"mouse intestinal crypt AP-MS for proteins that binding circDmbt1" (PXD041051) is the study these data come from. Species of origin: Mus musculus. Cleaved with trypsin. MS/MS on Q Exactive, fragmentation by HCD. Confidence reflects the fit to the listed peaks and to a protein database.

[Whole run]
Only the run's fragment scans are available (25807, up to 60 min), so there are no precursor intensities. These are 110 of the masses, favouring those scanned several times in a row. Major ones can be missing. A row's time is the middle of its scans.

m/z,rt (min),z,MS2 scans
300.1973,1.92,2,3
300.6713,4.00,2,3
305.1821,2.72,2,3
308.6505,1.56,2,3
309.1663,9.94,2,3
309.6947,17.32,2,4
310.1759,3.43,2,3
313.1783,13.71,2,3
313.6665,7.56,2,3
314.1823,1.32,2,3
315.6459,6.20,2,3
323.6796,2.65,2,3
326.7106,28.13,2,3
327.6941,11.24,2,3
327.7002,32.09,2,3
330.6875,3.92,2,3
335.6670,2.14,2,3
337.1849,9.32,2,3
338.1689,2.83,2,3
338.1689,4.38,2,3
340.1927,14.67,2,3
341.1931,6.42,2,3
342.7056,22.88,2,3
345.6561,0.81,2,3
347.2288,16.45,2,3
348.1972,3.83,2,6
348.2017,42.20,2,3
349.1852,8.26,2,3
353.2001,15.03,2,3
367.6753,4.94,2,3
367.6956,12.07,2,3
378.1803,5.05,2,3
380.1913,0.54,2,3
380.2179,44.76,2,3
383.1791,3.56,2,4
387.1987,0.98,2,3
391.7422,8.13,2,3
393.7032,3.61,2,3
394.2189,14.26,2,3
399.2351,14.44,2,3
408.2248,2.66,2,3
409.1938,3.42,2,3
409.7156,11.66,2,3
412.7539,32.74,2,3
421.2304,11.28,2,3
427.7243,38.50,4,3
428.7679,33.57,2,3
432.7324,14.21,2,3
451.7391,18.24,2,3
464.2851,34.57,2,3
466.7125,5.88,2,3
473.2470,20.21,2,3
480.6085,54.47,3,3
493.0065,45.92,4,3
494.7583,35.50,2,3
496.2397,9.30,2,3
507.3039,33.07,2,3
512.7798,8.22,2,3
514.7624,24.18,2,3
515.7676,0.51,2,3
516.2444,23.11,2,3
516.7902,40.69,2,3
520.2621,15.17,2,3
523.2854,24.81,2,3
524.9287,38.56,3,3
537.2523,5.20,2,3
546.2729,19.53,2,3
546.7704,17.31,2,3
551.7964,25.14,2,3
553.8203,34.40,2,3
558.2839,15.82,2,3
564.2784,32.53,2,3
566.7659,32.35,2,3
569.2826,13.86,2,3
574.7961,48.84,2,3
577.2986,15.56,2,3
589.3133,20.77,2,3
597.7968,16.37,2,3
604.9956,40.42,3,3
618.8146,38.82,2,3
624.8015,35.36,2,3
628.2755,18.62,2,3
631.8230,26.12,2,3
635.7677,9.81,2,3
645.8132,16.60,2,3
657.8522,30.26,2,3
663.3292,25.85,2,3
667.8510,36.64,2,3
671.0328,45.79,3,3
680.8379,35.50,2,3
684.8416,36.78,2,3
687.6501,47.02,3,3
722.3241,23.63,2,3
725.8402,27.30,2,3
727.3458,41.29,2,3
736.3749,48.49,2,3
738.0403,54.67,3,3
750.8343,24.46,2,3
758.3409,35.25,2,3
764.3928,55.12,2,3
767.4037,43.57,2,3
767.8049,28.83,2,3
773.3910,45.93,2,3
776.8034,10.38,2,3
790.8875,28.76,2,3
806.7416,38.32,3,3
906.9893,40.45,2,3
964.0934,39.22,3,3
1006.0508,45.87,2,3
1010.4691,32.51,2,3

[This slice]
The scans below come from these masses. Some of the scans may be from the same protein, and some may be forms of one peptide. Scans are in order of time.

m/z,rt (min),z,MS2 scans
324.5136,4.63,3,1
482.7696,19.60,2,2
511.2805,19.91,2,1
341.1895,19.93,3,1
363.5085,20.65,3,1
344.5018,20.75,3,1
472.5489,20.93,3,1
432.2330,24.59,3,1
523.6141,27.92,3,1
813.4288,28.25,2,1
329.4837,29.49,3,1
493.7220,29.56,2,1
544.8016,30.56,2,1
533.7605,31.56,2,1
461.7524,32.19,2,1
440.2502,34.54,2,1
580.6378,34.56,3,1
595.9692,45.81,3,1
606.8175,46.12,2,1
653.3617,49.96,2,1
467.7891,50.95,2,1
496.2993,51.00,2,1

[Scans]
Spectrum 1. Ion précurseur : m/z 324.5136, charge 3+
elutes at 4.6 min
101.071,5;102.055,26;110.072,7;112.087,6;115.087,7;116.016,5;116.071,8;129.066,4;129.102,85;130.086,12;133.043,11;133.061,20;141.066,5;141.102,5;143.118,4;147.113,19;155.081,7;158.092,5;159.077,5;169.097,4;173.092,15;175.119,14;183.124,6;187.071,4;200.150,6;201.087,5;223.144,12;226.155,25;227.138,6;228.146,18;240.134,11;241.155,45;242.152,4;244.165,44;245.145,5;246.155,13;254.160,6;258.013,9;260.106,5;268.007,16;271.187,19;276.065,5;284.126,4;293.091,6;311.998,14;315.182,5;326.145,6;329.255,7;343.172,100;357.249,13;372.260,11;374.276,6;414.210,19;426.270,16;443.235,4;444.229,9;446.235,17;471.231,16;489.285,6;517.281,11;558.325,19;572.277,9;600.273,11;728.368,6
Peptide: RADAGEKPK
Assignment confidence: firm, 99%
Alternatives: nothing close
From: Glutamine--tRNA ligase (Qars1, Q8BML9)
Ions assigned:
101.071,5 = unknown;102.055,26 = immonium E;110.072,7 = unknown;112.087,6 = immonium R-NH3;115.087,7 = unknown;116.016,5 = unknown;116.071,8 = unknown;129.066,4 = unknown;129.102,85 = y(1)-H2O;130.086,12 = y(1)-NH3;133.043,11 = unknown;133.061,20 = unknown;141.066,5 = unknown;141.102,5 = unknown;143.118,4 = unknown;147.113,19 = y(1);155.081,7 = unknown;158.092,5 = unknown;159.077,5 = unknown;169.097,4 = unknown;173.092,15 = unknown;175.119,14 = unknown;183.124,6 = unknown;187.071,4 = unknown;200.150,6 = a(2);201.087,5 = unknown;223.144,12 = unknown;226.155,25 = y(2)-H2O;227.138,6 = y(2)-NH3;228.146,18 = b(2);240.134,11 = unknown;241.155,45 = unknown;242.152,4 = y(4)-H2O²⁺;244.165,44 = y(2);245.145,5 = unknown;246.155,13 = unknown;254.160,6 = unknown;258.013,9 = unknown;260.106,5 = unknown;268.007,16 = unknown;271.187,19 = unknown;276.065,5 = unknown;284.126,4 = unknown;293.091,6 = unknown;311.998,14 = unknown;315.182,5 = y(6)²⁺;326.145,6 = b(3)-NH3;329.255,7 = unknown;343.172,100 = b(3);357.249,13 = unknown;372.260,11 = y(3);374.276,6 = unknown;414.210,19 = b(4);426.270,16 = unknown;443.235,4 = a(5);444.229,9 = unknown;446.235,17 = unknown;471.231,16 = b(5);489.285,6 = unknown;517.281,11 = unknown;558.325,19 = y(5);572.277,9 = a(6);600.273,11 = b(6);728.368,6 = b(7)

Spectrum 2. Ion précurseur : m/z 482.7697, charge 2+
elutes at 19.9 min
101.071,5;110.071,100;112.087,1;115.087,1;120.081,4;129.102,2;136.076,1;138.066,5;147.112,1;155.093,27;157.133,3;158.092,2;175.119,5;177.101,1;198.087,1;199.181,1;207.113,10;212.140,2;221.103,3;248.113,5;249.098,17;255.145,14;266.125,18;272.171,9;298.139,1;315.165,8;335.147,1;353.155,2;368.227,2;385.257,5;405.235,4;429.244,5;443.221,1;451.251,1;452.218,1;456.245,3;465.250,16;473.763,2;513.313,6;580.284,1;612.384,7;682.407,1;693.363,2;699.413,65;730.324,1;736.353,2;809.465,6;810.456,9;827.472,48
Peptide: HQSVQLPR
Assignment confidence: firm, 99%
Alternatives: nothing close
From: Polypyrimidine tract-binding protein 1 (Ptbp1, P17225)
Ions assigned:
101.071,5 = immonium Q;110.071,100 = immonium H;112.087,1 = immonium R-NH3;115.087,1 = unknown;120.081,4 = unknown;129.102,2 = unknown;136.076,1 = unknown;138.066,5 = unknown;147.112,1 = unknown;155.093,27 = unknown;157.133,3 = unknown;158.092,2 = y(1)-NH3;175.119,5 = y(1);177.101,1 = unknown;198.087,1 = unknown;199.181,1 = unknown;207.113,10 = unknown;212.140,2 = unknown;221.103,3 = unknown;248.113,5 = b(2)-H2O;249.098,17 = b(2)-NH3;255.145,14 = y(2)-NH3;266.125,18 = b(2);272.171,9 = y(2);298.139,1 = unknown;315.165,8 = internal QSV;335.147,1 = b(3)-H2O;353.155,2 = b(3);368.227,2 = y(3)-NH3;385.257,5 = y(3);405.235,4 = y(7)-H2O²⁺;429.244,5 = unknown;443.221,1 = internal QSVQ;451.251,1 = unknown;452.218,1 = b(4);456.245,3 = unknown;465.250,16 = unknown;473.763,2 = parent-H2O²⁺;513.313,6 = y(4);580.284,1 = b(5);612.384,7 = y(5);682.407,1 = unknown;693.363,2 = b(6);699.413,65 = y(6);730.324,1 = unknown;736.353,2 = unknown;809.465,6 = y(7)-H2O;810.456,9 = unknown;827.472,48 = y(7)

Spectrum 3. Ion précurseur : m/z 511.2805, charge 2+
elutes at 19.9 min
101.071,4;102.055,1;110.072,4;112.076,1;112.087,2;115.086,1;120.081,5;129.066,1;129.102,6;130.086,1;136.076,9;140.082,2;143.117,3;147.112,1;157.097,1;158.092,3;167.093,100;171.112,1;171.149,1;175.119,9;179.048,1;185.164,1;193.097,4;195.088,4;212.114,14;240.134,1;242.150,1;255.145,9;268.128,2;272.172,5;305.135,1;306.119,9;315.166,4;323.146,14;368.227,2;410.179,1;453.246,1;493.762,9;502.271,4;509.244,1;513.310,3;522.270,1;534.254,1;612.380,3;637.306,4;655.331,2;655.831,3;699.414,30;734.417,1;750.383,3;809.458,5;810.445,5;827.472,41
Relative to scan 2, the neutral mass is about 57.02 Da heavier. Shared peaks include scan 2's y(1), y(2), y(4), y(5), y(6) and y(7). Shifted by that mass: scan 2's b(2) to 323.146, b(3) to 410.179, b(4) to 509.244, b(5) to 637.306, b(6) to 750.383.
Peptide: H(+57.02)QSVQLPR
Assignment confidence: fair, 75%
Alternatives: (+57.02)-HQSVQLPR, speculative, 15%
From: Polypyrimidine tract-binding protein 1 (Ptbp1, P17225)
Ions assigned (top candidate):
101.071,4 = immonium Q;102.055,1 = unknown;110.072,4 = immonium H;112.076,1 = unknown;112.087,2 = immonium R-NH3;115.086,1 = unknown;120.081,5 = unknown;129.066,1 = unknown;129.102,6 = unknown;130.086,1 = unknown;136.076,9 = unknown;140.082,2 = unknown;143.117,3 = unknown;147.112,1 = unknown;157.097,1 = unknown;158.092,3 = y(1)-NH3;167.093,100 = a(1);171.112,1 = unknown;171.149,1 = unknown;175.119,9 = y(1);179.048,1 = unknown;185.164,1 = unknown;193.097,4 = unknown;195.088,4 = unknown;212.114,14 = unknown;240.134,1 = unknown;242.150,1 = internal QL;255.145,9 = y(2)-NH3;268.128,2 = unknown;272.172,5 = y(2);305.135,1 = b(2)-H2O;306.119,9 = b(2)-NH3;315.166,4 = internal QSV;323.146,14 = b(2);368.227,2 = y(3)-NH3;410.179,1 = b(3);453.246,1 = unknown;493.762,9 = unknown;502.271,4 = parent-H2O²⁺;509.244,1 = b(4);513.310,3 = y(4);522.270,1 = unknown;534.254,1 = unknown;612.380,3 = y(5);637.306,4 = b(5);655.331,2 = unknown;655.831,3 = unknown;699.414,30 = y(6);734.417,1 = unknown;750.383,3 = b(6);809.458,5 = y(7)-H2O;810.445,5 = y(7)-NH3;827.472,41 = y(7)

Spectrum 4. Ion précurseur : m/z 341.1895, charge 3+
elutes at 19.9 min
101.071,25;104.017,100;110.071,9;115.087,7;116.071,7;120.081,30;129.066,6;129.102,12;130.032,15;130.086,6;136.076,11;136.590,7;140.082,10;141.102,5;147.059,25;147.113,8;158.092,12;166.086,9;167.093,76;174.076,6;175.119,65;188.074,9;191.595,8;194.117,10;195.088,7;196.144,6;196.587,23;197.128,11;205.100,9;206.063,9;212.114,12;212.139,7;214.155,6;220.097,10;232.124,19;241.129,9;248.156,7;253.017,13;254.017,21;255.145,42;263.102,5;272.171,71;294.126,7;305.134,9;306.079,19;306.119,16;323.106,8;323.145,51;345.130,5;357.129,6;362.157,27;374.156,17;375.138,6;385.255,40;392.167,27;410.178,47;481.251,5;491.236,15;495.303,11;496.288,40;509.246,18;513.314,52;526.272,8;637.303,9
Against scan 2, the neutral mass is about 57.02 Da heavier. The peaks in common include scan 2's y(1), y(2), y(3) and y(4). Moved by the same mass: that scan's b(2) to 323.145, b(3) to 410.178, b(4) to 509.246, b(5) to 637.303.
Peptide: (+57.02)-HQSVQLPR
Assignment confidence: tentative, 55%
Alternatives: H(+57.02)QSVQLPR, speculative, 30%
From: Polypyrimidine tract-binding protein 1 (Ptbp1, P17225)
Ions assigned (top candidate):
101.071,25 = immonium Q;104.017,100 = unknown;110.071,9 = immonium H;115.087,7 = unknown;116.071,7 = unknown;120.081,30 = unknown;129.066,6 = unknown;129.102,12 = unknown;130.032,15 = unknown;130.086,6 = unknown;136.076,11 = unknown;136.590,7 = y(2)²⁺;140.082,10 = unknown;141.102,5 = unknown;147.059,25 = unknown;147.113,8 = unknown;158.092,12 = y(1)-NH3;166.086,9 = unknown;167.093,76 = a(1);174.076,6 = unknown;175.119,65 = y(1);188.074,9 = unknown;191.595,8 = unknown;194.117,10 = unknown;195.088,7 = b(1);196.144,6 = unknown;196.587,23 = b(3)-H2O²⁺;197.128,11 = unknown;205.100,9 = unknown;206.063,9 = unknown;212.114,12 = unknown;212.139,7 = unknown;214.155,6 = unknown;220.097,10 = unknown;232.124,19 = unknown;241.129,9 = unknown;248.156,7 = unknown;253.017,13 = unknown;254.017,21 = unknown;255.145,42 = y(2)-NH3;263.102,5 = unknown;272.171,71 = y(2);294.126,7 = unknown;305.134,9 = b(2)-H2O;306.079,19 = unknown;306.119,16 = b(2)-NH3;323.106,8 = unknown;323.145,51 = b(2);345.130,5 = unknown;357.129,6 = unknown;362.157,27 = unknown;374.156,17 = unknown;375.138,6 = unknown;385.255,40 = y(3);392.167,27 = b(3)-H2O;410.178,47 = b(3);481.251,5 = a(4);491.236,15 = b(4)-H2O;495.303,11 = y(4)-H2O;496.288,40 = y(4)-NH3;509.246,18 = b(4);513.314,52 = y(4);526.272,8 = unknown;637.303,9 = b(5)

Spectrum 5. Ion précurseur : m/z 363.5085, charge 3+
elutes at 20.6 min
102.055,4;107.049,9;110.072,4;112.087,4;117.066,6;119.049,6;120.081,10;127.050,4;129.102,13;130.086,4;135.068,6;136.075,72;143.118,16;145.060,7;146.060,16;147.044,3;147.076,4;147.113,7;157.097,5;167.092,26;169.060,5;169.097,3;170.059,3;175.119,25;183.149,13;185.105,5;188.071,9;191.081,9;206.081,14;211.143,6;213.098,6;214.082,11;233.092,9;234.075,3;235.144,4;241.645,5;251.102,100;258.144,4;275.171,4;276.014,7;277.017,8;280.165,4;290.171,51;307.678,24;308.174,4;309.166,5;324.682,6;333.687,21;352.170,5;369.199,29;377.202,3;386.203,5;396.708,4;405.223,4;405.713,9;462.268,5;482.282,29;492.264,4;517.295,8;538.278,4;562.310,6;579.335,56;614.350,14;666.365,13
Peptide: DYGSSPLH(+57.02)R
Assignment confidence: good, 90%
Alternatives: nothing close
From: Polypyrimidine tract-binding protein 1 (Ptbp1, P17225)
Ions assigned:
102.055,4 = unknown;107.049,9 = unknown;110.072,4 = immonium H;112.087,4 = immonium R-NH3;117.066,6 = internal GS-CO;119.049,6 = unknown;120.081,10 = unknown;127.050,4 = internal GS-H2O;129.102,13 = unknown;130.086,4 = unknown;135.068,6 = unknown;136.075,72 = immonium Y;143.118,16 = unknown;145.060,7 = internal GS;146.060,16 = unknown;147.044,3 = unknown;147.076,4 = unknown;147.113,7 = unknown;157.097,5 = unknown;167.092,26 = unknown;169.060,5 = unknown;169.097,3 = unknown;170.059,3 = unknown;175.119,25 = y(1);183.149,13 = internal PL-CO;185.105,5 = y(2)²⁺;188.071,9 = unknown;191.081,9 = unknown;206.081,14 = unknown;211.143,6 = internal PL;213.098,6 = unknown;214.082,11 = unknown;233.092,9 = unknown;234.075,3 = unknown;235.144,4 = unknown;241.645,5 = y(3)²⁺;251.102,100 = a(2);258.144,4 = unknown;275.171,4 = unknown;276.014,7 = unknown;277.017,8 = unknown;280.165,4 = unknown;290.171,51 = y(4)²⁺;307.678,24 = unknown;308.174,4 = internal LH(+57.02);309.166,5 = unknown;324.682,6 = y(5)-H2O²⁺;333.687,21 = y(5)²⁺;352.170,5 = y(2)-NH3;369.199,29 = y(2);377.202,3 = y(6)²⁺;386.203,5 = unknown;396.708,4 = y(7)-H2O²⁺;405.223,4 = internal PLH(+57.02);405.713,9 = y(7)²⁺;462.268,5 = unknown;482.282,29 = y(3);492.264,4 = unknown;517.295,8 = unknown;538.278,4 = unknown;562.310,6 = y(4)-NH3;579.335,56 = y(4);614.350,14 = unknown;666.365,13 = y(5)

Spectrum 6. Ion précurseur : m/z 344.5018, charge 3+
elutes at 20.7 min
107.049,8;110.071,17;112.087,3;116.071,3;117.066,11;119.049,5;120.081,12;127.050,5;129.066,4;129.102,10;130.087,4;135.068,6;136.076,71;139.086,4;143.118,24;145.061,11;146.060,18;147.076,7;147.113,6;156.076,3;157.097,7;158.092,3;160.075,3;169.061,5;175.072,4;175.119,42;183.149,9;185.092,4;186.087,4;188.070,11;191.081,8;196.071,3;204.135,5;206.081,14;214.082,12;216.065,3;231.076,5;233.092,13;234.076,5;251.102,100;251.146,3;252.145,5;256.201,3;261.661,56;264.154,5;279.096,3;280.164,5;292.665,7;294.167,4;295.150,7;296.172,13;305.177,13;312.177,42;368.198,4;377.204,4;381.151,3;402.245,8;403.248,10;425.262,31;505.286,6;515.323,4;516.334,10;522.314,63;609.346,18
Relative to scan 5, the neutral mass is about 57.02 Da lighter. Shared peaks include scan 5's y(1). Shifted by that mass, divided by the ion's charge: that scan's y(2) to 312.177, y(3) to 425.262, y(4) to 522.314, y(4)²⁺ to 261.661, y(5) to 609.346.
Peptide: DYGSSPLHR
Assignment confidence: firm, 99%
Alternatives: nothing close
From: Polypyrimidine tract-binding protein 1 (Ptbp1, P17225)
Ions assigned:
107.049,8 = unknown;110.071,17 = immonium H;112.087,3 = immonium R-NH3;116.071,3 = unknown;117.066,11 = internal GS-CO;119.049,5 = unknown;120.081,12 = unknown;127.050,5 = internal GS-H2O;129.066,4 = unknown;129.102,10 = unknown;130.087,4 = unknown;135.068,6 = unknown;136.076,71 = immonium Y;139.086,4 = unknown;143.118,24 = unknown;145.061,11 = internal GS;146.060,18 = unknown;147.076,7 = internal SS-CO;147.113,6 = unknown;156.076,3 = unknown;157.097,7 = internal SP-CO;158.092,3 = y(1)-NH3;160.075,3 = unknown;169.061,5 = unknown;175.072,4 = internal SS;175.119,42 = y(1);183.149,9 = unknown;185.092,4 = internal SP;186.087,4 = unknown;188.070,11 = unknown;191.081,8 = unknown;196.071,3 = unknown;204.135,5 = unknown;206.081,14 = unknown;214.082,12 = unknown;216.065,3 = unknown;231.076,5 = unknown;233.092,13 = unknown;234.076,5 = unknown;251.102,100 = a(2);251.146,3 = unknown;252.145,5 = unknown;256.201,3 = unknown;261.661,56 = y(4)²⁺;264.154,5 = unknown;279.096,3 = b(2);280.164,5 = unknown;292.665,7 = unknown;294.167,4 = y(2)-H2O;295.150,7 = y(2)-NH3;296.172,13 = y(5)-H2O²⁺;305.177,13 = y(5)²⁺;312.177,42 = y(2);368.198,4 = y(7)-H2O²⁺;377.204,4 = y(7)²⁺;381.151,3 = unknown;402.245,8 = unknown;403.248,10 = unknown;425.262,31 = y(3);505.286,6 = y(4)-NH3;515.323,4 = unknown;516.334,10 = unknown;522.314,63 = y(4);609.346,18 = y(5)

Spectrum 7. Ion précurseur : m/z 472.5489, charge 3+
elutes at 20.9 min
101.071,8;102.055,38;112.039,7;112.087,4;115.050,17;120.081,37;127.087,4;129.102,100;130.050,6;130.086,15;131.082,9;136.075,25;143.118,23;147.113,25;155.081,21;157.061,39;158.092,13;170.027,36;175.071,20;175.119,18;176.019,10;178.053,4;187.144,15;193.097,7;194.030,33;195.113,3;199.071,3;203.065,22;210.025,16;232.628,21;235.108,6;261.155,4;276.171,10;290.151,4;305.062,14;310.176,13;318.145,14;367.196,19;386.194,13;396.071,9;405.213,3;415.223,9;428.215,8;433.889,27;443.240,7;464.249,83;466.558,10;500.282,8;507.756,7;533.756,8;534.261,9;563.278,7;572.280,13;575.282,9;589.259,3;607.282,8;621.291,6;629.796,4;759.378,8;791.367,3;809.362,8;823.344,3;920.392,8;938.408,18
Peptide: SDFKEESEPGYK
Assignment confidence: firm, 99%
Alternatives: nothing close
From: Glutamine--tRNA ligase (Qars1, Q8BML9)
Ions assigned:
101.071,8 = unknown;102.055,38 = immonium E;112.039,7 = unknown;112.087,4 = unknown;115.050,17 = unknown;120.081,37 = immonium F;127.087,4 = unknown;129.102,100 = y(1)-H2O;130.050,6 = unknown;130.086,15 = y(1)-NH3;131.082,9 = unknown;136.075,25 = immonium Y;143.118,23 = unknown;147.113,25 = y(1);155.081,21 = unknown;157.061,39 = unknown;158.092,13 = unknown;170.027,36 = unknown;175.071,20 = a(2);175.119,18 = unknown;176.019,10 = unknown;178.053,4 = unknown;187.144,15 = unknown;193.097,7 = unknown;194.030,33 = unknown;195.113,3 = unknown;199.071,3 = unknown;203.065,22 = b(2);210.025,16 = unknown;232.628,21 = y(4)²⁺;235.108,6 = unknown;261.155,4 = unknown;276.171,10 = unknown;290.151,4 = unknown;305.062,14 = unknown;310.176,13 = y(2);318.145,14 = internal PGY;367.196,19 = y(3);386.194,13 = unknown;396.071,9 = unknown;405.213,3 = internal FKE;415.223,9 = unknown;428.215,8 = unknown;433.889,27 = unknown;443.240,7 = unknown;464.249,83 = y(4);466.558,10 = unknown;500.282,8 = unknown;507.756,7 = unknown;533.756,8 = y(9)²⁺;534.261,9 = y(9)²⁺ iso1;563.278,7 = unknown;572.280,13 = unknown;575.282,9 = y(5)-H2O;589.259,3 = b(5)-H2O;607.282,8 = unknown;621.291,6 = unknown;629.796,4 = unknown;759.378,8 = unknown;791.367,3 = unknown;809.362,8 = y(7);823.344,3 = b(7);920.392,8 = y(8)-H2O;938.408,18 = y(8)

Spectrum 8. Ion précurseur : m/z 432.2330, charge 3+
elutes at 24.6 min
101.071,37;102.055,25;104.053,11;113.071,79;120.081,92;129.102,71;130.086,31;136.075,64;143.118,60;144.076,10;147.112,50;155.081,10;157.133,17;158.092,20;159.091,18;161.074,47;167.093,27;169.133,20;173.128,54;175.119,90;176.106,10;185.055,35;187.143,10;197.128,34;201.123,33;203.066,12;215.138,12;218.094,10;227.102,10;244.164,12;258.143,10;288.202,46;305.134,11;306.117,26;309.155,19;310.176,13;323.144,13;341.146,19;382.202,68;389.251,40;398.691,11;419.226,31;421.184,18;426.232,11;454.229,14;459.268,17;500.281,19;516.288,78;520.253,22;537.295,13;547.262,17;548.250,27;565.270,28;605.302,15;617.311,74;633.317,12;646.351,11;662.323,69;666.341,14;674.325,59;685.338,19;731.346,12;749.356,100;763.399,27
Peptide: QH(+57.02)LEITGGQVR
Assignment confidence: tentative, 50%
Alternatives: (+57.02)-QHLEITGGQVR, speculative, 20%; something unlisted, speculative, 30%
From: Glutamine--tRNA ligase (Qars1, Q8BML9), if the peptide is right
Ions assigned (top candidate):
101.071,37 = a(1);102.055,25 = immonium E;104.053,11 = unknown;113.071,79 = unknown;120.081,92 = unknown;129.102,71 = unknown;130.086,31 = unknown;136.075,64 = unknown;143.118,60 = unknown;144.076,10 = unknown;147.112,50 = unknown;155.081,10 = unknown;157.133,17 = unknown;158.092,20 = y(1)-NH3;159.091,18 = unknown;161.074,47 = unknown;167.093,27 = unknown;169.133,20 = unknown;173.128,54 = unknown;175.119,90 = y(1);176.106,10 = unknown;185.055,35 = unknown;187.143,10 = unknown;197.128,34 = unknown;201.123,33 = unknown;203.066,12 = unknown;215.138,12 = unknown;218.094,10 = unknown;227.102,10 = unknown;244.164,12 = unknown;258.143,10 = unknown;288.202,46 = unknown;305.134,11 = b(2)-H2O;306.117,26 = b(2)-NH3;309.155,19 = unknown;310.176,13 = unknown;323.144,13 = b(2);341.146,19 = unknown;382.202,68 = unknown;389.251,40 = unknown;398.691,11 = unknown;419.226,31 = unknown;421.184,18 = unknown;426.232,11 = parent-H2O³⁺;454.229,14 = unknown;459.268,17 = y(4);500.281,19 = unknown;516.288,78 = y(5);520.253,22 = unknown;537.295,13 = unknown;547.262,17 = b(4)-H2O;548.250,27 = b(4)-NH3;565.270,28 = b(4);605.302,15 = unknown;617.311,74 = unknown;633.317,12 = unknown;646.351,11 = unknown;662.323,69 = unknown;666.341,14 = unknown;674.325,59 = unknown;685.338,19 = unknown;731.346,12 = unknown;749.356,100 = unknown;763.399,27 = unknown

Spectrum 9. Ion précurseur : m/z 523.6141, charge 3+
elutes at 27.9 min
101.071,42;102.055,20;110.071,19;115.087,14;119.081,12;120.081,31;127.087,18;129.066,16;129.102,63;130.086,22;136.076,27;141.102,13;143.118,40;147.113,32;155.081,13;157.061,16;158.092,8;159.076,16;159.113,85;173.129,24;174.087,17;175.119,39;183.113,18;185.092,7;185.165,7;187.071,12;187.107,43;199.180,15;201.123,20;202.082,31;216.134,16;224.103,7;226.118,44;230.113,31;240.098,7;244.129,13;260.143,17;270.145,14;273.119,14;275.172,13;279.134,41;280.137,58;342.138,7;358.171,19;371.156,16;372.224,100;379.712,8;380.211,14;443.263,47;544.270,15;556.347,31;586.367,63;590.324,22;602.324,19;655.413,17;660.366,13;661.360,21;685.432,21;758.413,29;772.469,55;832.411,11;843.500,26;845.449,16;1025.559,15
Peptide: SVTQQPGSEVIAPQK
Assignment confidence: firm, 99%
Alternatives: nothing close
From: Valine--tRNA ligase (Vars1, Q9Z1Q9)
Ions assigned:
101.071,42 = immonium Q;102.055,20 = immonium E;110.071,19 = unknown;115.087,14 = unknown;119.081,12 = unknown;120.081,31 = unknown;127.087,18 = unknown;129.066,16 = unknown;129.102,63 = y(1)-H2O;130.086,22 = y(1)-NH3;136.076,27 = unknown;141.102,13 = unknown;143.118,40 = unknown;147.113,32 = y(1);155.081,13 = unknown;157.061,16 = unknown;158.092,8 = unknown;159.076,16 = unknown;159.113,85 = a(2);173.129,24 = unknown;174.087,17 = unknown;175.119,39 = unknown;183.113,18 = unknown;185.092,7 = unknown;185.165,7 = unknown;187.071,12 = unknown;187.107,43 = b(2);199.180,15 = unknown;201.123,20 = unknown;202.082,31 = unknown;216.134,16 = unknown;224.103,7 = unknown;226.118,44 = unknown;230.113,31 = unknown;240.098,7 = unknown;244.129,13 = unknown;260.143,17 = unknown;270.145,14 = b(3)-H2O;273.119,14 = unknown;275.172,13 = y(2);279.134,41 = unknown;280.137,58 = unknown;342.138,7 = unknown;358.171,19 = internal TQQ;371.156,16 = internal PGSE;372.224,100 = y(3);379.712,8 = unknown;380.211,14 = unknown;443.263,47 = y(4);544.270,15 = b(5);556.347,31 = y(5);586.367,63 = unknown;590.324,22 = unknown;602.324,19 = unknown;655.413,17 = y(6);660.366,13 = unknown;661.360,21 = unknown;685.432,21 = unknown;758.413,29 = unknown;772.469,55 = unknown;832.411,11 = unknown;843.500,26 = unknown;845.449,16 = unknown;1025.559,15 = y(10)

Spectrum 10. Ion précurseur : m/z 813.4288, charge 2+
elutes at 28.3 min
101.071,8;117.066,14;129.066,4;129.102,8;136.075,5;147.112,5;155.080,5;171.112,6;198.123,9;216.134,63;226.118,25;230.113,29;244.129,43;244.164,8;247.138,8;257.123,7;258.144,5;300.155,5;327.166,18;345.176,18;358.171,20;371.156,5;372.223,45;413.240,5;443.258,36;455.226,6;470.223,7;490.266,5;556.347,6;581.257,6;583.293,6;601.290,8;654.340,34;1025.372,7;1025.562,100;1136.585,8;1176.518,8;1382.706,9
Compared with scan 9, the neutral mass is about 57.02 Da heavier. Recurring here: scan 9's y(1), y(3), y(4), y(5) and y(10). Shifted by that mass: scan 9's b(2) to 244.129, b(5) to 601.290.
Peptide: (+57.02)-SVTQQPGSEVIAPQK
Assignment confidence: fair, 70%
Alternatives: something unlisted, speculative, 30%
From: Valine--tRNA ligase (Vars1, Q9Z1Q9), if the peptide is right
Ions assigned:
101.071,8 = immonium Q;117.066,14 = a(1);129.066,4 = unknown;129.102,8 = y(1)-H2O;136.075,5 = unknown;147.112,5 = y(1);155.080,5 = internal PG;171.112,6 = unknown;198.123,9 = unknown;216.134,63 = a(2);226.118,25 = b(2)-H2O;230.113,29 = internal TQ;244.129,43 = b(2);244.164,8 = unknown;247.138,8 = unknown;257.123,7 = internal QQ;258.144,5 = y(2)-NH3;300.155,5 = unknown;327.166,18 = b(3)-H2O;345.176,18 = b(3);358.171,20 = internal TQQ;371.156,5 = internal PGSE;372.223,45 = y(3);413.240,5 = internal EVIA;443.258,36 = y(4);455.226,6 = b(4)-H2O;470.223,7 = internal PGSEV;490.266,5 = unknown;556.347,6 = y(5);581.257,6 = unknown;583.293,6 = unknown;601.290,8 = b(5);654.340,34 = unknown;1025.372,7 = unknown;1025.562,100 = y(10);1136.585,8 = y(11)-NH3;1176.518,8 = unknown;1382.706,9 = y(13)

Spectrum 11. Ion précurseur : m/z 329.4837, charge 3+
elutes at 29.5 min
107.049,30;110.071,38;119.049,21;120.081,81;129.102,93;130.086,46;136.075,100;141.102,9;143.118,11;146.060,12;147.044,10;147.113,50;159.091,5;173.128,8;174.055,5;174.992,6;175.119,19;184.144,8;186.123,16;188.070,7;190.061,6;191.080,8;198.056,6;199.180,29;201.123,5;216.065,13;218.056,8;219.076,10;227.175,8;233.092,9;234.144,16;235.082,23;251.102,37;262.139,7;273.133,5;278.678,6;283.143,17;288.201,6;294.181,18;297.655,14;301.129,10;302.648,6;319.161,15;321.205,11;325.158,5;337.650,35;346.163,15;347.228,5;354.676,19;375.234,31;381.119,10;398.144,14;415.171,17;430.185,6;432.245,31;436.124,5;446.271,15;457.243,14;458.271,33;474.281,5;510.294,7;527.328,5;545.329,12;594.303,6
Peptide: DYNHYFK
Assignment confidence: firm, 99%
Alternatives: nothing close
From: Keratin, type I cytoskeletal 19 (Krt19, P19001) (or a close relative)
Ions assigned:
107.049,30 = unknown;110.071,38 = immonium H;119.049,21 = unknown;120.081,81 = immonium F;129.102,93 = y(1)-H2O;130.086,46 = y(1)-NH3;136.075,100 = immonium Y;141.102,9 = unknown;143.118,11 = unknown;146.060,12 = unknown;147.044,10 = unknown;147.113,50 = y(1);159.091,5 = unknown;173.128,8 = unknown;174.055,5 = unknown;174.992,6 = unknown;175.119,19 = unknown;184.144,8 = unknown;186.123,16 = unknown;188.070,7 = unknown;190.061,6 = unknown;191.080,8 = unknown;198.056,6 = unknown;199.180,29 = unknown;201.123,5 = unknown;216.065,13 = unknown;218.056,8 = unknown;219.076,10 = unknown;227.175,8 = unknown;233.092,9 = unknown;234.144,16 = unknown;235.082,23 = unknown;251.102,37 = a(2);262.139,7 = unknown;273.133,5 = unknown;278.678,6 = unknown;283.143,17 = unknown;288.201,6 = unknown;294.181,18 = y(2);297.655,14 = y(4)²⁺;301.129,10 = unknown;302.648,6 = unknown;319.161,15 = unknown;321.205,11 = unknown;325.158,5 = unknown;337.650,35 = unknown;346.163,15 = y(5)-NH3²⁺;347.228,5 = unknown;354.676,19 = y(5)²⁺;375.234,31 = unknown;381.119,10 = unknown;398.144,14 = unknown;415.171,17 = internal YNH;430.185,6 = unknown;432.245,31 = unknown;436.124,5 = unknown;446.271,15 = unknown;457.243,14 = y(3);458.271,33 = unknown;474.281,5 = unknown;510.294,7 = unknown;527.328,5 = unknown;545.329,12 = unknown;594.303,6 = y(4)

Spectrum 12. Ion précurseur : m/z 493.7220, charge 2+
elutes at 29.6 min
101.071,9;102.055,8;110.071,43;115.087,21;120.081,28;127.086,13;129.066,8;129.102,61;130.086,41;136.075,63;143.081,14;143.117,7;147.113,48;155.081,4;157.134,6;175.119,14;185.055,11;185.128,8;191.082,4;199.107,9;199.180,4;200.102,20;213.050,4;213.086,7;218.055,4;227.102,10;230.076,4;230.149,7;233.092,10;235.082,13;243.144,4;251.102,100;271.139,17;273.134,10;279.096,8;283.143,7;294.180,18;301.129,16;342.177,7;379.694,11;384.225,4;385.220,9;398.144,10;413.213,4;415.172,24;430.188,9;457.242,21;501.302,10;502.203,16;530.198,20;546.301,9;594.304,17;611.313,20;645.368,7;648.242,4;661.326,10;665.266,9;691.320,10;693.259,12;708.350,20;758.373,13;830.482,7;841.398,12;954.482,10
The same neutral mass as scan 11, at another charge and at about the same time. Recurring here: scan 11's y(1), y(2), y(3) and y(4).
Peptide: DYNHYFK
Assignment confidence: firm, 98%
Alternatives: nothing close
From: Keratin, type I cytoskeletal 19 (Krt19, P19001) (or a close relative)
Ions assigned:
101.071,9 = unknown;102.055,8 = unknown;110.071,43 = immonium H;115.087,21 = unknown;120.081,28 = immonium F;127.086,13 = unknown;129.066,8 = unknown;129.102,61 = y(1)-H2O;130.086,41 = y(1)-NH3;136.075,63 = immonium Y;143.081,14 = unknown;143.117,7 = unknown;147.113,48 = y(1);155.081,4 = unknown;157.134,6 = unknown;175.119,14 = unknown;185.055,11 = unknown;185.128,8 = unknown;191.082,4 = unknown;199.107,9 = unknown;199.180,4 = unknown;200.102,20 = unknown;213.050,4 = unknown;213.086,7 = unknown;218.055,4 = unknown;227.102,10 = unknown;230.076,4 = unknown;230.149,7 = unknown;233.092,10 = unknown;235.082,13 = unknown;243.144,4 = unknown;251.102,100 = a(2);271.139,17 = unknown;273.134,10 = internal HY-CO;279.096,8 = b(2);283.143,7 = unknown;294.180,18 = y(2);301.129,16 = internal HY;342.177,7 = unknown;379.694,11 = unknown;384.225,4 = unknown;385.220,9 = unknown;398.144,10 = unknown;413.213,4 = unknown;415.172,24 = internal YNH;430.188,9 = unknown;457.242,21 = y(3);501.302,10 = unknown;502.203,16 = a(4);530.198,20 = b(4);546.301,9 = unknown;594.304,17 = y(4);611.313,20 = unknown;645.368,7 = unknown;648.242,4 = unknown;661.326,10 = unknown;665.266,9 = a(5);691.320,10 = y(5)-NH3;693.259,12 = b(5);708.350,20 = y(5);758.373,13 = unknown;830.482,7 = unknown;841.398,12 = unknown;954.482,10 = unknown

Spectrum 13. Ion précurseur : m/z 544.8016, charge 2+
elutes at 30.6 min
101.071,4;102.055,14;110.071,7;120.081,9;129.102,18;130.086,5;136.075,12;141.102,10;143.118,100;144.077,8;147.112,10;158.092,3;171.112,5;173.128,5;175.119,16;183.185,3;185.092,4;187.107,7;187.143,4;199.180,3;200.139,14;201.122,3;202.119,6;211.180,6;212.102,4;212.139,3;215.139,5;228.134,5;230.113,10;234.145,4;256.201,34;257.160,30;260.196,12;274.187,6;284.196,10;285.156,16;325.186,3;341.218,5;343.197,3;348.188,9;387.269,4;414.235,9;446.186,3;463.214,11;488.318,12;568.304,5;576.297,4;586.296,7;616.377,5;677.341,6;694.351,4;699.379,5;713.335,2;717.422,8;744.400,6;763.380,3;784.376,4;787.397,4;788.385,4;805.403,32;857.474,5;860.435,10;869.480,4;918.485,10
Peptide: (+57.02)-ILGATIDNSK
Assignment confidence: good, 85%
Alternatives: something unlisted, speculative, 15%
From: Keratin, type I cytoskeletal 19 (Krt19, P19001) (or a close relative)
Ions assigned:
101.071,4 = unknown;102.055,14 = unknown;110.071,7 = unknown;120.081,9 = unknown;129.102,18 = y(1)-H2O;130.086,5 = y(1)-NH3;136.075,12 = unknown;141.102,10 = unknown;143.118,100 = a(1);144.077,8 = unknown;147.112,10 = y(1);158.092,3 = unknown;171.112,5 = b(1);173.128,5 = unknown;175.119,16 = unknown;183.185,3 = unknown;185.092,4 = unknown;187.107,7 = unknown;187.143,4 = internal TI-CO;199.180,3 = unknown;200.139,14 = unknown;201.122,3 = unknown;202.119,6 = unknown;211.180,6 = unknown;212.102,4 = internal GAT-H2O;212.139,3 = unknown;215.139,5 = internal TI;228.134,5 = unknown;230.113,10 = internal GAT;234.145,4 = y(2);256.201,34 = a(2);257.160,30 = unknown;260.196,12 = unknown;274.187,6 = unknown;284.196,10 = b(2);285.156,16 = unknown;325.186,3 = unknown;341.218,5 = b(3);343.197,3 = internal LGAT;348.188,9 = y(3);387.269,4 = unknown;414.235,9 = unknown;446.186,3 = y(4)-NH3;463.214,11 = y(4);488.318,12 = unknown;568.304,5 = unknown;576.297,4 = y(5);586.296,7 = unknown;616.377,5 = unknown;677.341,6 = y(6);694.351,4 = unknown;699.379,5 = unknown;713.335,2 = unknown;717.422,8 = unknown;744.400,6 = unknown;763.380,3 = unknown;784.376,4 = unknown;787.397,4 = y(8)-H2O;788.385,4 = unknown;805.403,32 = y(8);857.474,5 = unknown;860.435,10 = unknown;869.480,4 = unknown;918.485,10 = y(9)

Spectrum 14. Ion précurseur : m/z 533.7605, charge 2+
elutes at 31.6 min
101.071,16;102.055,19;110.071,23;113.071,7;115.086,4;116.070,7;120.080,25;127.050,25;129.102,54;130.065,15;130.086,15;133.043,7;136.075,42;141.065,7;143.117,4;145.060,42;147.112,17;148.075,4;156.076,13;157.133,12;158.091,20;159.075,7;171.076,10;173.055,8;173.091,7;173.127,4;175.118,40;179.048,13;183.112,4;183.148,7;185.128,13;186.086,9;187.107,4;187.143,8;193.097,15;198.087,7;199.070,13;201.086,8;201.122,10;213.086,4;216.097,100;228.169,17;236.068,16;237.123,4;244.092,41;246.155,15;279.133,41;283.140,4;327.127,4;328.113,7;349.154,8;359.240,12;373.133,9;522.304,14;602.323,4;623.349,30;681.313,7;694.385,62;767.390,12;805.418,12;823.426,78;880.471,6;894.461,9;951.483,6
Peptide: (+57.02)-DAEATYLAR
Assignment confidence: fair, 80%
Alternatives: D(+57.02)AEATYLAR, speculative, 5%
From: Keratin, type I cytoskeletal 19 (Krt19, P19001) (or a close relative)
Ions assigned (top candidate):
101.071,16 = unknown;102.055,19 = immonium E;110.071,23 = unknown;113.071,7 = unknown;115.086,4 = unknown;116.070,7 = unknown;120.080,25 = unknown;127.050,25 = unknown;129.102,54 = unknown;130.065,15 = unknown;130.086,15 = unknown;133.043,7 = unknown;136.075,42 = immonium Y;141.065,7 = unknown;143.117,4 = unknown;145.060,42 = a(1);147.112,17 = unknown;148.075,4 = unknown;156.076,13 = unknown;157.133,12 = internal LA-CO;158.091,20 = y(1)-NH3;159.075,7 = unknown;171.076,10 = unknown;173.055,8 = b(1);173.091,7 = internal AT;173.127,4 = unknown;175.118,40 = y(1);179.048,13 = unknown;183.112,4 = unknown;183.148,7 = unknown;185.128,13 = internal LA;186.086,9 = unknown;187.107,4 = unknown;187.143,8 = unknown;193.097,15 = unknown;198.087,7 = unknown;199.070,13 = unknown;201.086,8 = internal AE;201.122,10 = unknown;213.086,4 = unknown;216.097,100 = a(2);228.169,17 = unknown;236.068,16 = unknown;237.123,4 = unknown;244.092,41 = b(2);246.155,15 = y(2);279.133,41 = unknown;283.140,4 = unknown;327.127,4 = unknown;328.113,7 = unknown;349.154,8 = unknown;359.240,12 = y(3);373.133,9 = b(3);522.304,14 = y(4);602.323,4 = unknown;623.349,30 = y(5);681.313,7 = unknown;694.385,62 = y(6);767.390,12 = unknown;805.418,12 = y(7)-H2O;823.426,78 = y(7);880.471,6 = unknown;894.461,9 = y(8);951.483,6 = unknown

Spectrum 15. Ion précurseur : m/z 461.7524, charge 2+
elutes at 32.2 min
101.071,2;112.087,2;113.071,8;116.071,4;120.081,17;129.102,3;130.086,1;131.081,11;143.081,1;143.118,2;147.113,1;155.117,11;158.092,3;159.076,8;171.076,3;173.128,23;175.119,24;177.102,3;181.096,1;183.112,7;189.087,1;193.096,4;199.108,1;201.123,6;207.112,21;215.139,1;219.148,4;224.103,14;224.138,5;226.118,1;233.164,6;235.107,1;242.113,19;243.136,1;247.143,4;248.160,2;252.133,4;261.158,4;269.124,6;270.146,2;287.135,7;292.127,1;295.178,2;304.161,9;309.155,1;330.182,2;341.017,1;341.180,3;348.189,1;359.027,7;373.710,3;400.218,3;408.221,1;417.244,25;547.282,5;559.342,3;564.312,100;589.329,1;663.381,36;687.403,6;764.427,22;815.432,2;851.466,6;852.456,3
Peptide: ASTVFIER
Assignment confidence: firm, 99%
Alternatives: nothing close
From: Glutamine--tRNA ligase (Qars1, Q8BML9)
Ions assigned:
101.071,2 = unknown;112.087,2 = immonium R-NH3;113.071,8 = unknown;116.071,4 = unknown;120.081,17 = immonium F;129.102,3 = unknown;130.086,1 = unknown;131.081,11 = a(2);143.081,1 = unknown;143.118,2 = unknown;147.113,1 = unknown;155.117,11 = unknown;158.092,3 = y(1)-NH3;159.076,8 = b(2);171.076,3 = internal ST-H2O;173.128,23 = internal TV-CO;175.119,24 = y(1);177.102,3 = unknown;181.096,1 = unknown;183.112,7 = internal TV-H2O;189.087,1 = internal ST;193.096,4 = unknown;199.108,1 = unknown;201.123,6 = internal TV;207.112,21 = unknown;215.139,1 = internal IE-CO;219.148,4 = internal VF-CO;224.103,14 = unknown;224.138,5 = unknown;226.118,1 = unknown;233.164,6 = internal FI-CO;235.107,1 = unknown;242.113,19 = b(3)-H2O;243.136,1 = internal IE;247.143,4 = internal VF;248.160,2 = unknown;252.133,4 = unknown;261.158,4 = internal FI;269.124,6 = unknown;270.146,2 = unknown;287.135,7 = y(2)-NH3;292.127,1 = unknown;295.178,2 = unknown;304.161,9 = y(2);309.155,1 = unknown;330.182,2 = internal TVF-H2O;341.017,1 = unknown;341.180,3 = b(4)-H2O;348.189,1 = internal TVF;359.027,7 = unknown;373.710,3 = y(6)-H2O²⁺;400.218,3 = y(3)-NH3;408.221,1 = unknown;417.244,25 = y(3);547.282,5 = y(4)-NH3;559.342,3 = unknown;564.312,100 = y(4);589.329,1 = unknown;663.381,36 = y(5);687.403,6 = unknown;764.427,22 = y(6);815.432,2 = unknown;851.466,6 = y(7);852.456,3 = unknown

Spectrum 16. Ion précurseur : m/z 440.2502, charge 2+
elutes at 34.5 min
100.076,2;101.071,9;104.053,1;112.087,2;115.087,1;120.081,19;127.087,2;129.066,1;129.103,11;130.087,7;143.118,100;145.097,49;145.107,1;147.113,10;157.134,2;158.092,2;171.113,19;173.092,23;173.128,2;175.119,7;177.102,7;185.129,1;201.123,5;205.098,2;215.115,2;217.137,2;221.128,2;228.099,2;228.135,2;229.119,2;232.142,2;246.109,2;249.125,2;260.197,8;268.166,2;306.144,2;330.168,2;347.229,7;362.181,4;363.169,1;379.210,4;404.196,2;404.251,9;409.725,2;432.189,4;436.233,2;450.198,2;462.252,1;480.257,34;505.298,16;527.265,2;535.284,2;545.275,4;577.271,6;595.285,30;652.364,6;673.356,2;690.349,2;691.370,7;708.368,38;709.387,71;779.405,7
Peptide: unidentified

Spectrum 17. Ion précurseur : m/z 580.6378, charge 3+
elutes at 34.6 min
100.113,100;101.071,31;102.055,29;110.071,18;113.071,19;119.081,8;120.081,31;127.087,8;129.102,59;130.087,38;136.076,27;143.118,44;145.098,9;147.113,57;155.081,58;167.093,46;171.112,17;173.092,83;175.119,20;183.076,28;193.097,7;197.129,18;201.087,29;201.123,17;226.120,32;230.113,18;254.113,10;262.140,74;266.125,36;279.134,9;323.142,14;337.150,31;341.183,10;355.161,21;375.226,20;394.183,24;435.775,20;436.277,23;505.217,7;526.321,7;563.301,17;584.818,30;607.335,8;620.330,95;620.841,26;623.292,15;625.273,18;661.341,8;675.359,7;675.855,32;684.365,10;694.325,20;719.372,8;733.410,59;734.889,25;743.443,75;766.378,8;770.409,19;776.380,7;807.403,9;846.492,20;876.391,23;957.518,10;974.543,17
Peptide: EAATQAH(+57.02)QILGSTIDK
Assignment confidence: good, 90%
Alternatives: nothing close
From: Glutamine--tRNA ligase (Qars1, Q8BML9)
Ions assigned:
100.113,100 = unknown;101.071,31 = immonium Q;102.055,29 = a(1);110.071,18 = immonium H;113.071,19 = unknown;119.081,8 = unknown;120.081,31 = unknown;127.087,8 = unknown;129.102,59 = y(1)-H2O;130.087,38 = y(1)-NH3;136.076,27 = unknown;143.118,44 = internal LG-CO;145.098,9 = unknown;147.113,57 = y(1);155.081,58 = unknown;167.093,46 = unknown;171.112,17 = internal LG;173.092,83 = a(2);175.119,20 = unknown;183.076,28 = b(2)-H2O;193.097,7 = unknown;197.129,18 = unknown;201.087,29 = b(2);201.123,17 = unknown;226.120,32 = unknown;230.113,18 = internal TQ;254.113,10 = b(3)-H2O;262.140,74 = y(2);266.125,36 = internal AH(+57.02);279.134,9 = unknown;323.142,14 = unknown;337.150,31 = unknown;341.183,10 = unknown;355.161,21 = b(4)-H2O;375.226,20 = y(3);394.183,24 = internal QAH(+57.02);435.775,20 = unknown;436.277,23 = unknown;505.217,7 = unknown;526.321,7 = unknown;563.301,17 = y(5);584.818,30 = y(10)²⁺;607.335,8 = unknown;620.330,95 = y(6);620.841,26 = unknown;623.292,15 = unknown;625.273,18 = unknown;661.341,8 = unknown;675.359,7 = y(12)-H2O²⁺;675.855,32 = y(12)-NH3²⁺;684.365,10 = y(12)²⁺;694.325,20 = unknown;719.372,8 = unknown;733.410,59 = y(7);734.889,25 = y(13)²⁺;743.443,75 = unknown;766.378,8 = unknown;770.409,19 = y(14)²⁺;776.380,7 = unknown;807.403,9 = unknown;846.492,20 = y(8);876.391,23 = b(8)-H2O;957.518,10 = y(9)-NH3;974.543,17 = y(9)

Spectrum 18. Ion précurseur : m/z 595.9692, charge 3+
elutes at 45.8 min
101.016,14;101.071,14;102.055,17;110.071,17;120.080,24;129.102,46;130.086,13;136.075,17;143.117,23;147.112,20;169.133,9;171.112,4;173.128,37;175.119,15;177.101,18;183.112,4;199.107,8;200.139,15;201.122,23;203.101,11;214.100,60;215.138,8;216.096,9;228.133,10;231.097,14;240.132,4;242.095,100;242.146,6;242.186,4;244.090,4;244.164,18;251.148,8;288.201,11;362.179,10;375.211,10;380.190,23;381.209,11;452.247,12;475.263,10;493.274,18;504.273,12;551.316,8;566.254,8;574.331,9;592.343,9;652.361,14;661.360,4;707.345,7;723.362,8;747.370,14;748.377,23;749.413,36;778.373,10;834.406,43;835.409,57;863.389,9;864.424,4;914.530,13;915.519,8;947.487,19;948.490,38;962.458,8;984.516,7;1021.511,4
Peptide: EIHLVSNEDPTVASFK
Assignment confidence: firm, 99%
Alternatives: nothing close
From: Protein mono-ADP-ribosyltransferase PARP9 (Parp9, Q8CAS9)
Ions assigned:
101.016,14 = unknown;101.071,14 = unknown;102.055,17 = a(1);110.071,17 = immonium H;120.080,24 = immonium F;129.102,46 = y(1)-H2O;130.086,13 = y(1)-NH3;136.075,17 = unknown;143.117,23 = unknown;147.112,20 = y(1);169.133,9 = unknown;171.112,4 = unknown;173.128,37 = unknown;175.119,15 = unknown;177.101,18 = unknown;183.112,4 = unknown;199.107,8 = unknown;200.139,15 = unknown;201.122,23 = unknown;203.101,11 = unknown;214.100,60 = unknown;215.138,8 = a(2);216.096,9 = unknown;228.133,10 = unknown;231.097,14 = unknown;240.132,4 = unknown;242.095,100 = unknown;242.146,6 = unknown;242.186,4 = unknown;244.090,4 = unknown;244.164,18 = unknown;251.148,8 = unknown;288.201,11 = unknown;362.179,10 = b(3)-H2O;375.211,10 = y(7)²⁺;380.190,23 = b(3);381.209,11 = y(3);452.247,12 = y(4);475.263,10 = b(4)-H2O;493.274,18 = b(4);504.273,12 = unknown;551.316,8 = y(5);566.254,8 = unknown;574.331,9 = b(5)-H2O;592.343,9 = b(5);652.361,14 = y(6);661.360,4 = b(6)-H2O;707.345,7 = unknown;723.362,8 = unknown;747.370,14 = unknown;748.377,23 = unknown;749.413,36 = y(7);778.373,10 = unknown;834.406,43 = unknown;835.409,57 = unknown;863.389,9 = unknown;864.424,4 = unknown;914.530,13 = unknown;915.519,8 = unknown;947.487,19 = unknown;948.490,38 = unknown;962.458,8 = unknown;984.516,7 = unknown;1021.511,4 = unknown

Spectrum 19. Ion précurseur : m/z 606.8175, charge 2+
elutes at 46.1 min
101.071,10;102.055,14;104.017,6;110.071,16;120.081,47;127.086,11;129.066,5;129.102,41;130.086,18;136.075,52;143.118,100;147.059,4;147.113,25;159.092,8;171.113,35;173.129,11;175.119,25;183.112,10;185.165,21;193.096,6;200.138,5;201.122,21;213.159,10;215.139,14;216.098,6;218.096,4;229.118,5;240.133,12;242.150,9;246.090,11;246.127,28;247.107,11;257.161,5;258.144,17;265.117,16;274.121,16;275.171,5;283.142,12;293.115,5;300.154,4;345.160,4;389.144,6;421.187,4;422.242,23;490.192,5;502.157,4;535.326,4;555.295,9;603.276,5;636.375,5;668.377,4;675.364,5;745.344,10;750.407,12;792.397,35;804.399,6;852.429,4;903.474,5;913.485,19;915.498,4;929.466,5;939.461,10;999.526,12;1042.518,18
Peptide: AVEYNTLFQK
Assignment confidence: firm, 99%
Alternatives: nothing close
From: AP-1 complex subunit gamma-like 2 (Ap1g2, O88512)
Ions assigned:
101.071,10 = immonium Q;102.055,14 = immonium E;104.017,6 = unknown;110.071,16 = unknown;120.081,47 = immonium F;127.086,11 = unknown;129.066,5 = unknown;129.102,41 = y(1)-H2O;130.086,18 = y(1)-NH3;136.075,52 = immonium Y;143.118,100 = a(2);147.059,4 = unknown;147.113,25 = y(1);159.092,8 = unknown;171.113,35 = b(2);173.129,11 = unknown;175.119,25 = unknown;183.112,10 = unknown;185.165,21 = unknown;193.096,6 = unknown;200.138,5 = unknown;201.122,21 = internal VE-CO;213.159,10 = unknown;215.139,14 = internal TL;216.098,6 = internal NT;218.096,4 = unknown;229.118,5 = internal VE;240.133,12 = unknown;242.150,9 = unknown;246.090,11 = unknown;246.127,28 = unknown;247.107,11 = unknown;257.161,5 = y(2)-H2O;258.144,17 = y(2)-NH3;265.117,16 = internal EY-CO;274.121,16 = unknown;275.171,5 = y(2);283.142,12 = unknown;293.115,5 = internal EY;300.154,4 = b(3);345.160,4 = unknown;389.144,6 = unknown;421.187,4 = unknown;422.242,23 = y(3);490.192,5 = unknown;502.157,4 = unknown;535.326,4 = y(4);555.295,9 = unknown;603.276,5 = unknown;636.375,5 = y(5);668.377,4 = unknown;675.364,5 = unknown;745.344,10 = unknown;750.407,12 = y(6);792.397,35 = unknown;804.399,6 = unknown;852.429,4 = unknown;903.474,5 = unknown;913.485,19 = y(7);915.498,4 = unknown;929.466,5 = unknown;939.461,10 = unknown;999.526,12 = unknown;1042.518,18 = y(8)

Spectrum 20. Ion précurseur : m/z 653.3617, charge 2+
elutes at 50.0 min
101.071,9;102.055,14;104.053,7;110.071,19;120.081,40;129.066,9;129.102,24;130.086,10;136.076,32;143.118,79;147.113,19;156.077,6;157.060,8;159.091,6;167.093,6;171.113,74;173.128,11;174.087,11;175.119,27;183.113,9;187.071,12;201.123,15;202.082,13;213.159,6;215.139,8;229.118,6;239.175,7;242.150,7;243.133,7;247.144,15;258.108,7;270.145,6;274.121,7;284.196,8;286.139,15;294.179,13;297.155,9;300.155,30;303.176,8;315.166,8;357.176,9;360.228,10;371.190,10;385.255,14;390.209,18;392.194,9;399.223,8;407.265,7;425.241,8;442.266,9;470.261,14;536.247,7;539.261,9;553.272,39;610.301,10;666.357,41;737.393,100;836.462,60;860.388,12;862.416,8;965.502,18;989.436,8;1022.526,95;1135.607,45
Peptide: AVLGEVALYSGAR
Assignment confidence: firm, 99%
Alternatives: nothing close
From: Valine--tRNA ligase (Vars1, Q9Z1Q9)
Ions assigned:
101.071,9 = internal GA-CO;102.055,14 = immonium E;104.053,7 = unknown;110.071,19 = unknown;120.081,40 = unknown;129.066,9 = internal GA;129.102,24 = unknown;130.086,10 = unknown;136.076,32 = immonium Y;143.118,79 = a(2);147.113,19 = unknown;156.077,6 = unknown;157.060,8 = unknown;159.091,6 = unknown;167.093,6 = unknown;171.113,74 = b(2);173.128,11 = unknown;174.087,11 = unknown;175.119,27 = y(1);183.113,9 = unknown;187.071,12 = internal GE;201.123,15 = internal EV-CO;202.082,13 = unknown;213.159,6 = internal VL;215.139,8 = unknown;229.118,6 = internal EV;239.175,7 = unknown;242.150,7 = unknown;243.133,7 = unknown;247.144,15 = unknown;258.108,7 = unknown;270.145,6 = unknown;274.121,7 = unknown;284.196,8 = b(3);286.139,15 = internal GEV;294.179,13 = unknown;297.155,9 = unknown;300.155,30 = internal LGE;303.176,8 = y(3);315.166,8 = unknown;357.176,9 = internal GEVA;360.228,10 = unknown;371.190,10 = unknown;385.255,14 = unknown;390.209,18 = y(4);392.194,9 = unknown;399.223,8 = internal VLGE;407.265,7 = unknown;425.241,8 = unknown;442.266,9 = a(5);470.261,14 = b(5);536.247,7 = y(5)-NH3;539.261,9 = unknown;553.272,39 = y(5);610.301,10 = unknown;666.357,41 = y(6);737.393,100 = y(7);836.462,60 = y(8);860.388,12 = unknown;862.416,8 = unknown;965.502,18 = y(9);989.436,8 = unknown;1022.526,95 = y(10);1135.607,45 = y(11)

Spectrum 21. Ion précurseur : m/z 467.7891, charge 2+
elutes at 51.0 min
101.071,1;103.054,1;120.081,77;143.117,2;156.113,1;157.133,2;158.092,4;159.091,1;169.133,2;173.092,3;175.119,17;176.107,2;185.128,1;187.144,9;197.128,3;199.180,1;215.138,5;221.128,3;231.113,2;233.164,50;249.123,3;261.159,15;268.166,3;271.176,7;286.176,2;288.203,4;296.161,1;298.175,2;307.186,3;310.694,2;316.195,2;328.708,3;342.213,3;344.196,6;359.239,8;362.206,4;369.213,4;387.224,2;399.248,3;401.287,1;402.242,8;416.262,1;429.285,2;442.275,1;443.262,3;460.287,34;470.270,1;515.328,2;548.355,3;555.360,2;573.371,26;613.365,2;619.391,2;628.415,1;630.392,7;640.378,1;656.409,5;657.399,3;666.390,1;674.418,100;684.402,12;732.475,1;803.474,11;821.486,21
Peptide: LFTLTALR
Assignment confidence: firm, 99%
Alternatives: nothing close
From: Glutamine--tRNA ligase (Qars1, Q8BML9)
Ions assigned:
101.071,1 = unknown;103.054,1 = unknown;120.081,77 = immonium F;143.117,2 = unknown;156.113,1 = unknown;157.133,2 = internal AL-CO;158.092,4 = y(1)-NH3;159.091,1 = unknown;169.133,2 = unknown;173.092,3 = internal TA;175.119,17 = y(1);176.107,2 = unknown;185.128,1 = internal AL;187.144,9 = internal TL-CO;197.128,3 = internal TL-H2O;199.180,1 = unknown;215.138,5 = internal TL;221.128,3 = internal FT-CO;231.113,2 = internal FT-H2O;233.164,50 = a(2);249.123,3 = internal FT;261.159,15 = b(2);268.166,3 = internal LTA-H2O;271.176,7 = y(2)-NH3;286.176,2 = internal LTA;288.203,4 = y(2);296.161,1 = unknown;298.175,2 = unknown;307.186,3 = unknown;310.694,2 = unknown;316.195,2 = unknown;328.708,3 = y(6)-H2O²⁺;342.213,3 = y(3)-NH3;344.196,6 = b(3)-H2O;359.239,8 = y(3);362.206,4 = b(3);369.213,4 = unknown;387.224,2 = internal TLTA;399.248,3 = unknown;401.287,1 = unknown;402.242,8 = y(7)-H2O²⁺;416.262,1 = unknown;429.285,2 = unknown;442.275,1 = y(4)-H2O;443.262,3 = y(4)-NH3;460.287,34 = y(4);470.270,1 = unknown;515.328,2 = unknown;548.355,3 = unknown;555.360,2 = y(5)-H2O;573.371,26 = y(5);613.365,2 = unknown;619.391,2 = unknown;628.415,1 = unknown;630.392,7 = unknown;640.378,1 = unknown;656.409,5 = y(6)-H2O;657.399,3 = unknown;666.390,1 = unknown;674.418,100 = y(6);684.402,12 = unknown;732.475,1 = unknown;803.474,11 = y(7)-H2O;821.486,21 = y(7)

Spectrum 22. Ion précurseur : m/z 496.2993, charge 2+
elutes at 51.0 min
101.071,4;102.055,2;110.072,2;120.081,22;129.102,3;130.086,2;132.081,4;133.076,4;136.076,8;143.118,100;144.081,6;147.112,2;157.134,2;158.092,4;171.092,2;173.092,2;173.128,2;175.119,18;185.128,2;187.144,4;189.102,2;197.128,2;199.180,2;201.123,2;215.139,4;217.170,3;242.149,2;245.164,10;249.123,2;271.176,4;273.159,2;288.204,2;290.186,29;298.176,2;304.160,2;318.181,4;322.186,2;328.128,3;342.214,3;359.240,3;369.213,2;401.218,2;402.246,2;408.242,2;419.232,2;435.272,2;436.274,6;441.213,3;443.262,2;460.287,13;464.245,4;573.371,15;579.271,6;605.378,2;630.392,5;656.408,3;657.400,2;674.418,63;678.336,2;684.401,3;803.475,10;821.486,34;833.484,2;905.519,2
Compared with scan 21, the neutral mass is about 57.02 Da heavier. Shared peaks include that scan's y(1), y(2), y(3), y(4), y(5), y(6) and y(7). Moved by the same mass: scan 21's b(2) to 318.181, b(3) to 419.232.
Peptide: (+57.02)-LFTLTALR
Assignment confidence: good, 85%
Alternatives: something unlisted, speculative, 15%
From: Glutamine--tRNA ligase (Qars1, Q8BML9)
Ions assigned:
101.071,4 = unknown;102.055,2 = unknown;110.072,2 = unknown;120.081,22 = immonium F;129.102,3 = unknown;130.086,2 = unknown;132.081,4 = unknown;133.076,4 = unknown;136.076,8 = unknown;143.118,100 = a(1);144.081,6 = unknown;147.112,2 = unknown;157.134,2 = internal AL-CO;158.092,4 = y(1)-NH3;171.092,2 = unknown;173.092,2 = internal TA;173.128,2 = unknown;175.119,18 = y(1);185.128,2 = internal AL;187.144,4 = internal TL-CO;189.102,2 = unknown;197.128,2 = internal TL-H2O;199.180,2 = unknown;201.123,2 = unknown;215.139,4 = internal TL;217.170,3 = unknown;242.149,2 = unknown;245.164,10 = unknown;249.123,2 = internal FT;271.176,4 = y(2)-NH3;273.159,2 = unknown;288.204,2 = y(2);290.186,29 = a(2);298.176,2 = unknown;304.160,2 = unknown;318.181,4 = b(2);322.186,2 = unknown;328.128,3 = unknown;342.214,3 = y(3)-NH3;359.240,3 = y(3);369.213,2 = unknown;401.218,2 = b(3)-H2O;402.246,2 = y(7)-H2O²⁺;408.242,2 = unknown;419.232,2 = b(3);435.272,2 = unknown;436.274,6 = unknown;441.213,3 = unknown;443.262,2 = y(4)-NH3;460.287,13 = y(4);464.245,4 = unknown;573.371,15 = y(5);579.271,6 = unknown;605.378,2 = unknown;630.392,5 = unknown;656.408,3 = y(6)-H2O;657.400,2 = unknown;674.418,63 = y(6);678.336,2 = unknown;684.401,3 = unknown;803.475,10 = y(7)-H2O;821.486,34 = y(7);833.484,2 = unknown;905.519,2 = unknown

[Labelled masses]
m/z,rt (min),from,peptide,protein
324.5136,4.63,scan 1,RADAGEKPK,Qars1
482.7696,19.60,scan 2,HQSVQLPR,Ptbp1
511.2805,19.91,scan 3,H(+57.02)QSVQLPR (site uncertain),Ptbp1
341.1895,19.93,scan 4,(+57.02)-HQSVQLPR (site uncertain),Ptbp1
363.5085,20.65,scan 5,DYGSSPLH(+57.02)R,Ptbp1
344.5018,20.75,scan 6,DYGSSPLHR,Ptbp1
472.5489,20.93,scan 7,SDFKEESEPGYK,Qars1
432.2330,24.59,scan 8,QH(+57.02)LEITGGQVR (uncertain),"Qars1, if the peptide is right"
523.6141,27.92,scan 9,SVTQQPGSEVIAPQK,Vars1
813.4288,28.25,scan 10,(+57.02)-SVTQQPGSEVIAPQK (uncertain),"Vars1, if the peptide is right"
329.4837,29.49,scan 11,DYNHYFK,Krt19 (or a close relative)
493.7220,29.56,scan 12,DYNHYFK,Krt19 (or a close relative)
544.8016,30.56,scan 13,(+57.02)-ILGATIDNSK,Krt19 (or a close relative)
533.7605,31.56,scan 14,(+57.02)-DAEATYLAR (site uncertain),Krt19 (or a close relative)
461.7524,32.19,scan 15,ASTVFIER,Qars1
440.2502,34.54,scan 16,unlabelled,-
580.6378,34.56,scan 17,EAATQAH(+57.02)QILGSTIDK,Qars1
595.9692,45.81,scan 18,EIHLVSNEDPTVASFK,Parp9
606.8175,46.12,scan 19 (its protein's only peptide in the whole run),AVEYNTLFQK,Ap1g2 (rests on one peptide)
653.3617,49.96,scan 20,AVLGEVALYSGAR,Vars1
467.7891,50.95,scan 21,LFTLTALR,Qars1
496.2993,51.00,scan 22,(+57.02)-LFTLTALR,Qars1

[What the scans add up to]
- Scans 1, 7, 15, 17, 21 and 22: 5 peptides of Glutamine--tRNA ligase (Qars1, Q8BML9). These scans cover residues 35-50, 516-523, 609-628 and 667-675 of its 775 residues. Scan 8 may belong here too.
- Scans 2, 3, 4, 5 and 6: 2 peptides of Polypyrimidine tract-binding protein 1 (Ptbp1, P17225). These scans cover residues 435-442 and 453-461 of its 555 residues.
- Scans 9 and 20: 2 peptides of Valine--tRNA ligase (Vars1, Q9Z1Q9). These scans cover residues 202-229 of its 1263 residues. Scan 10 may belong here too.
- Scans 11, 12, 13 and 14: 3 peptides of Keratin, type I cytoskeletal 19 (Krt19, P19001). These scans cover residues 129-135, 144-153 and 269-277 of its 403 residues.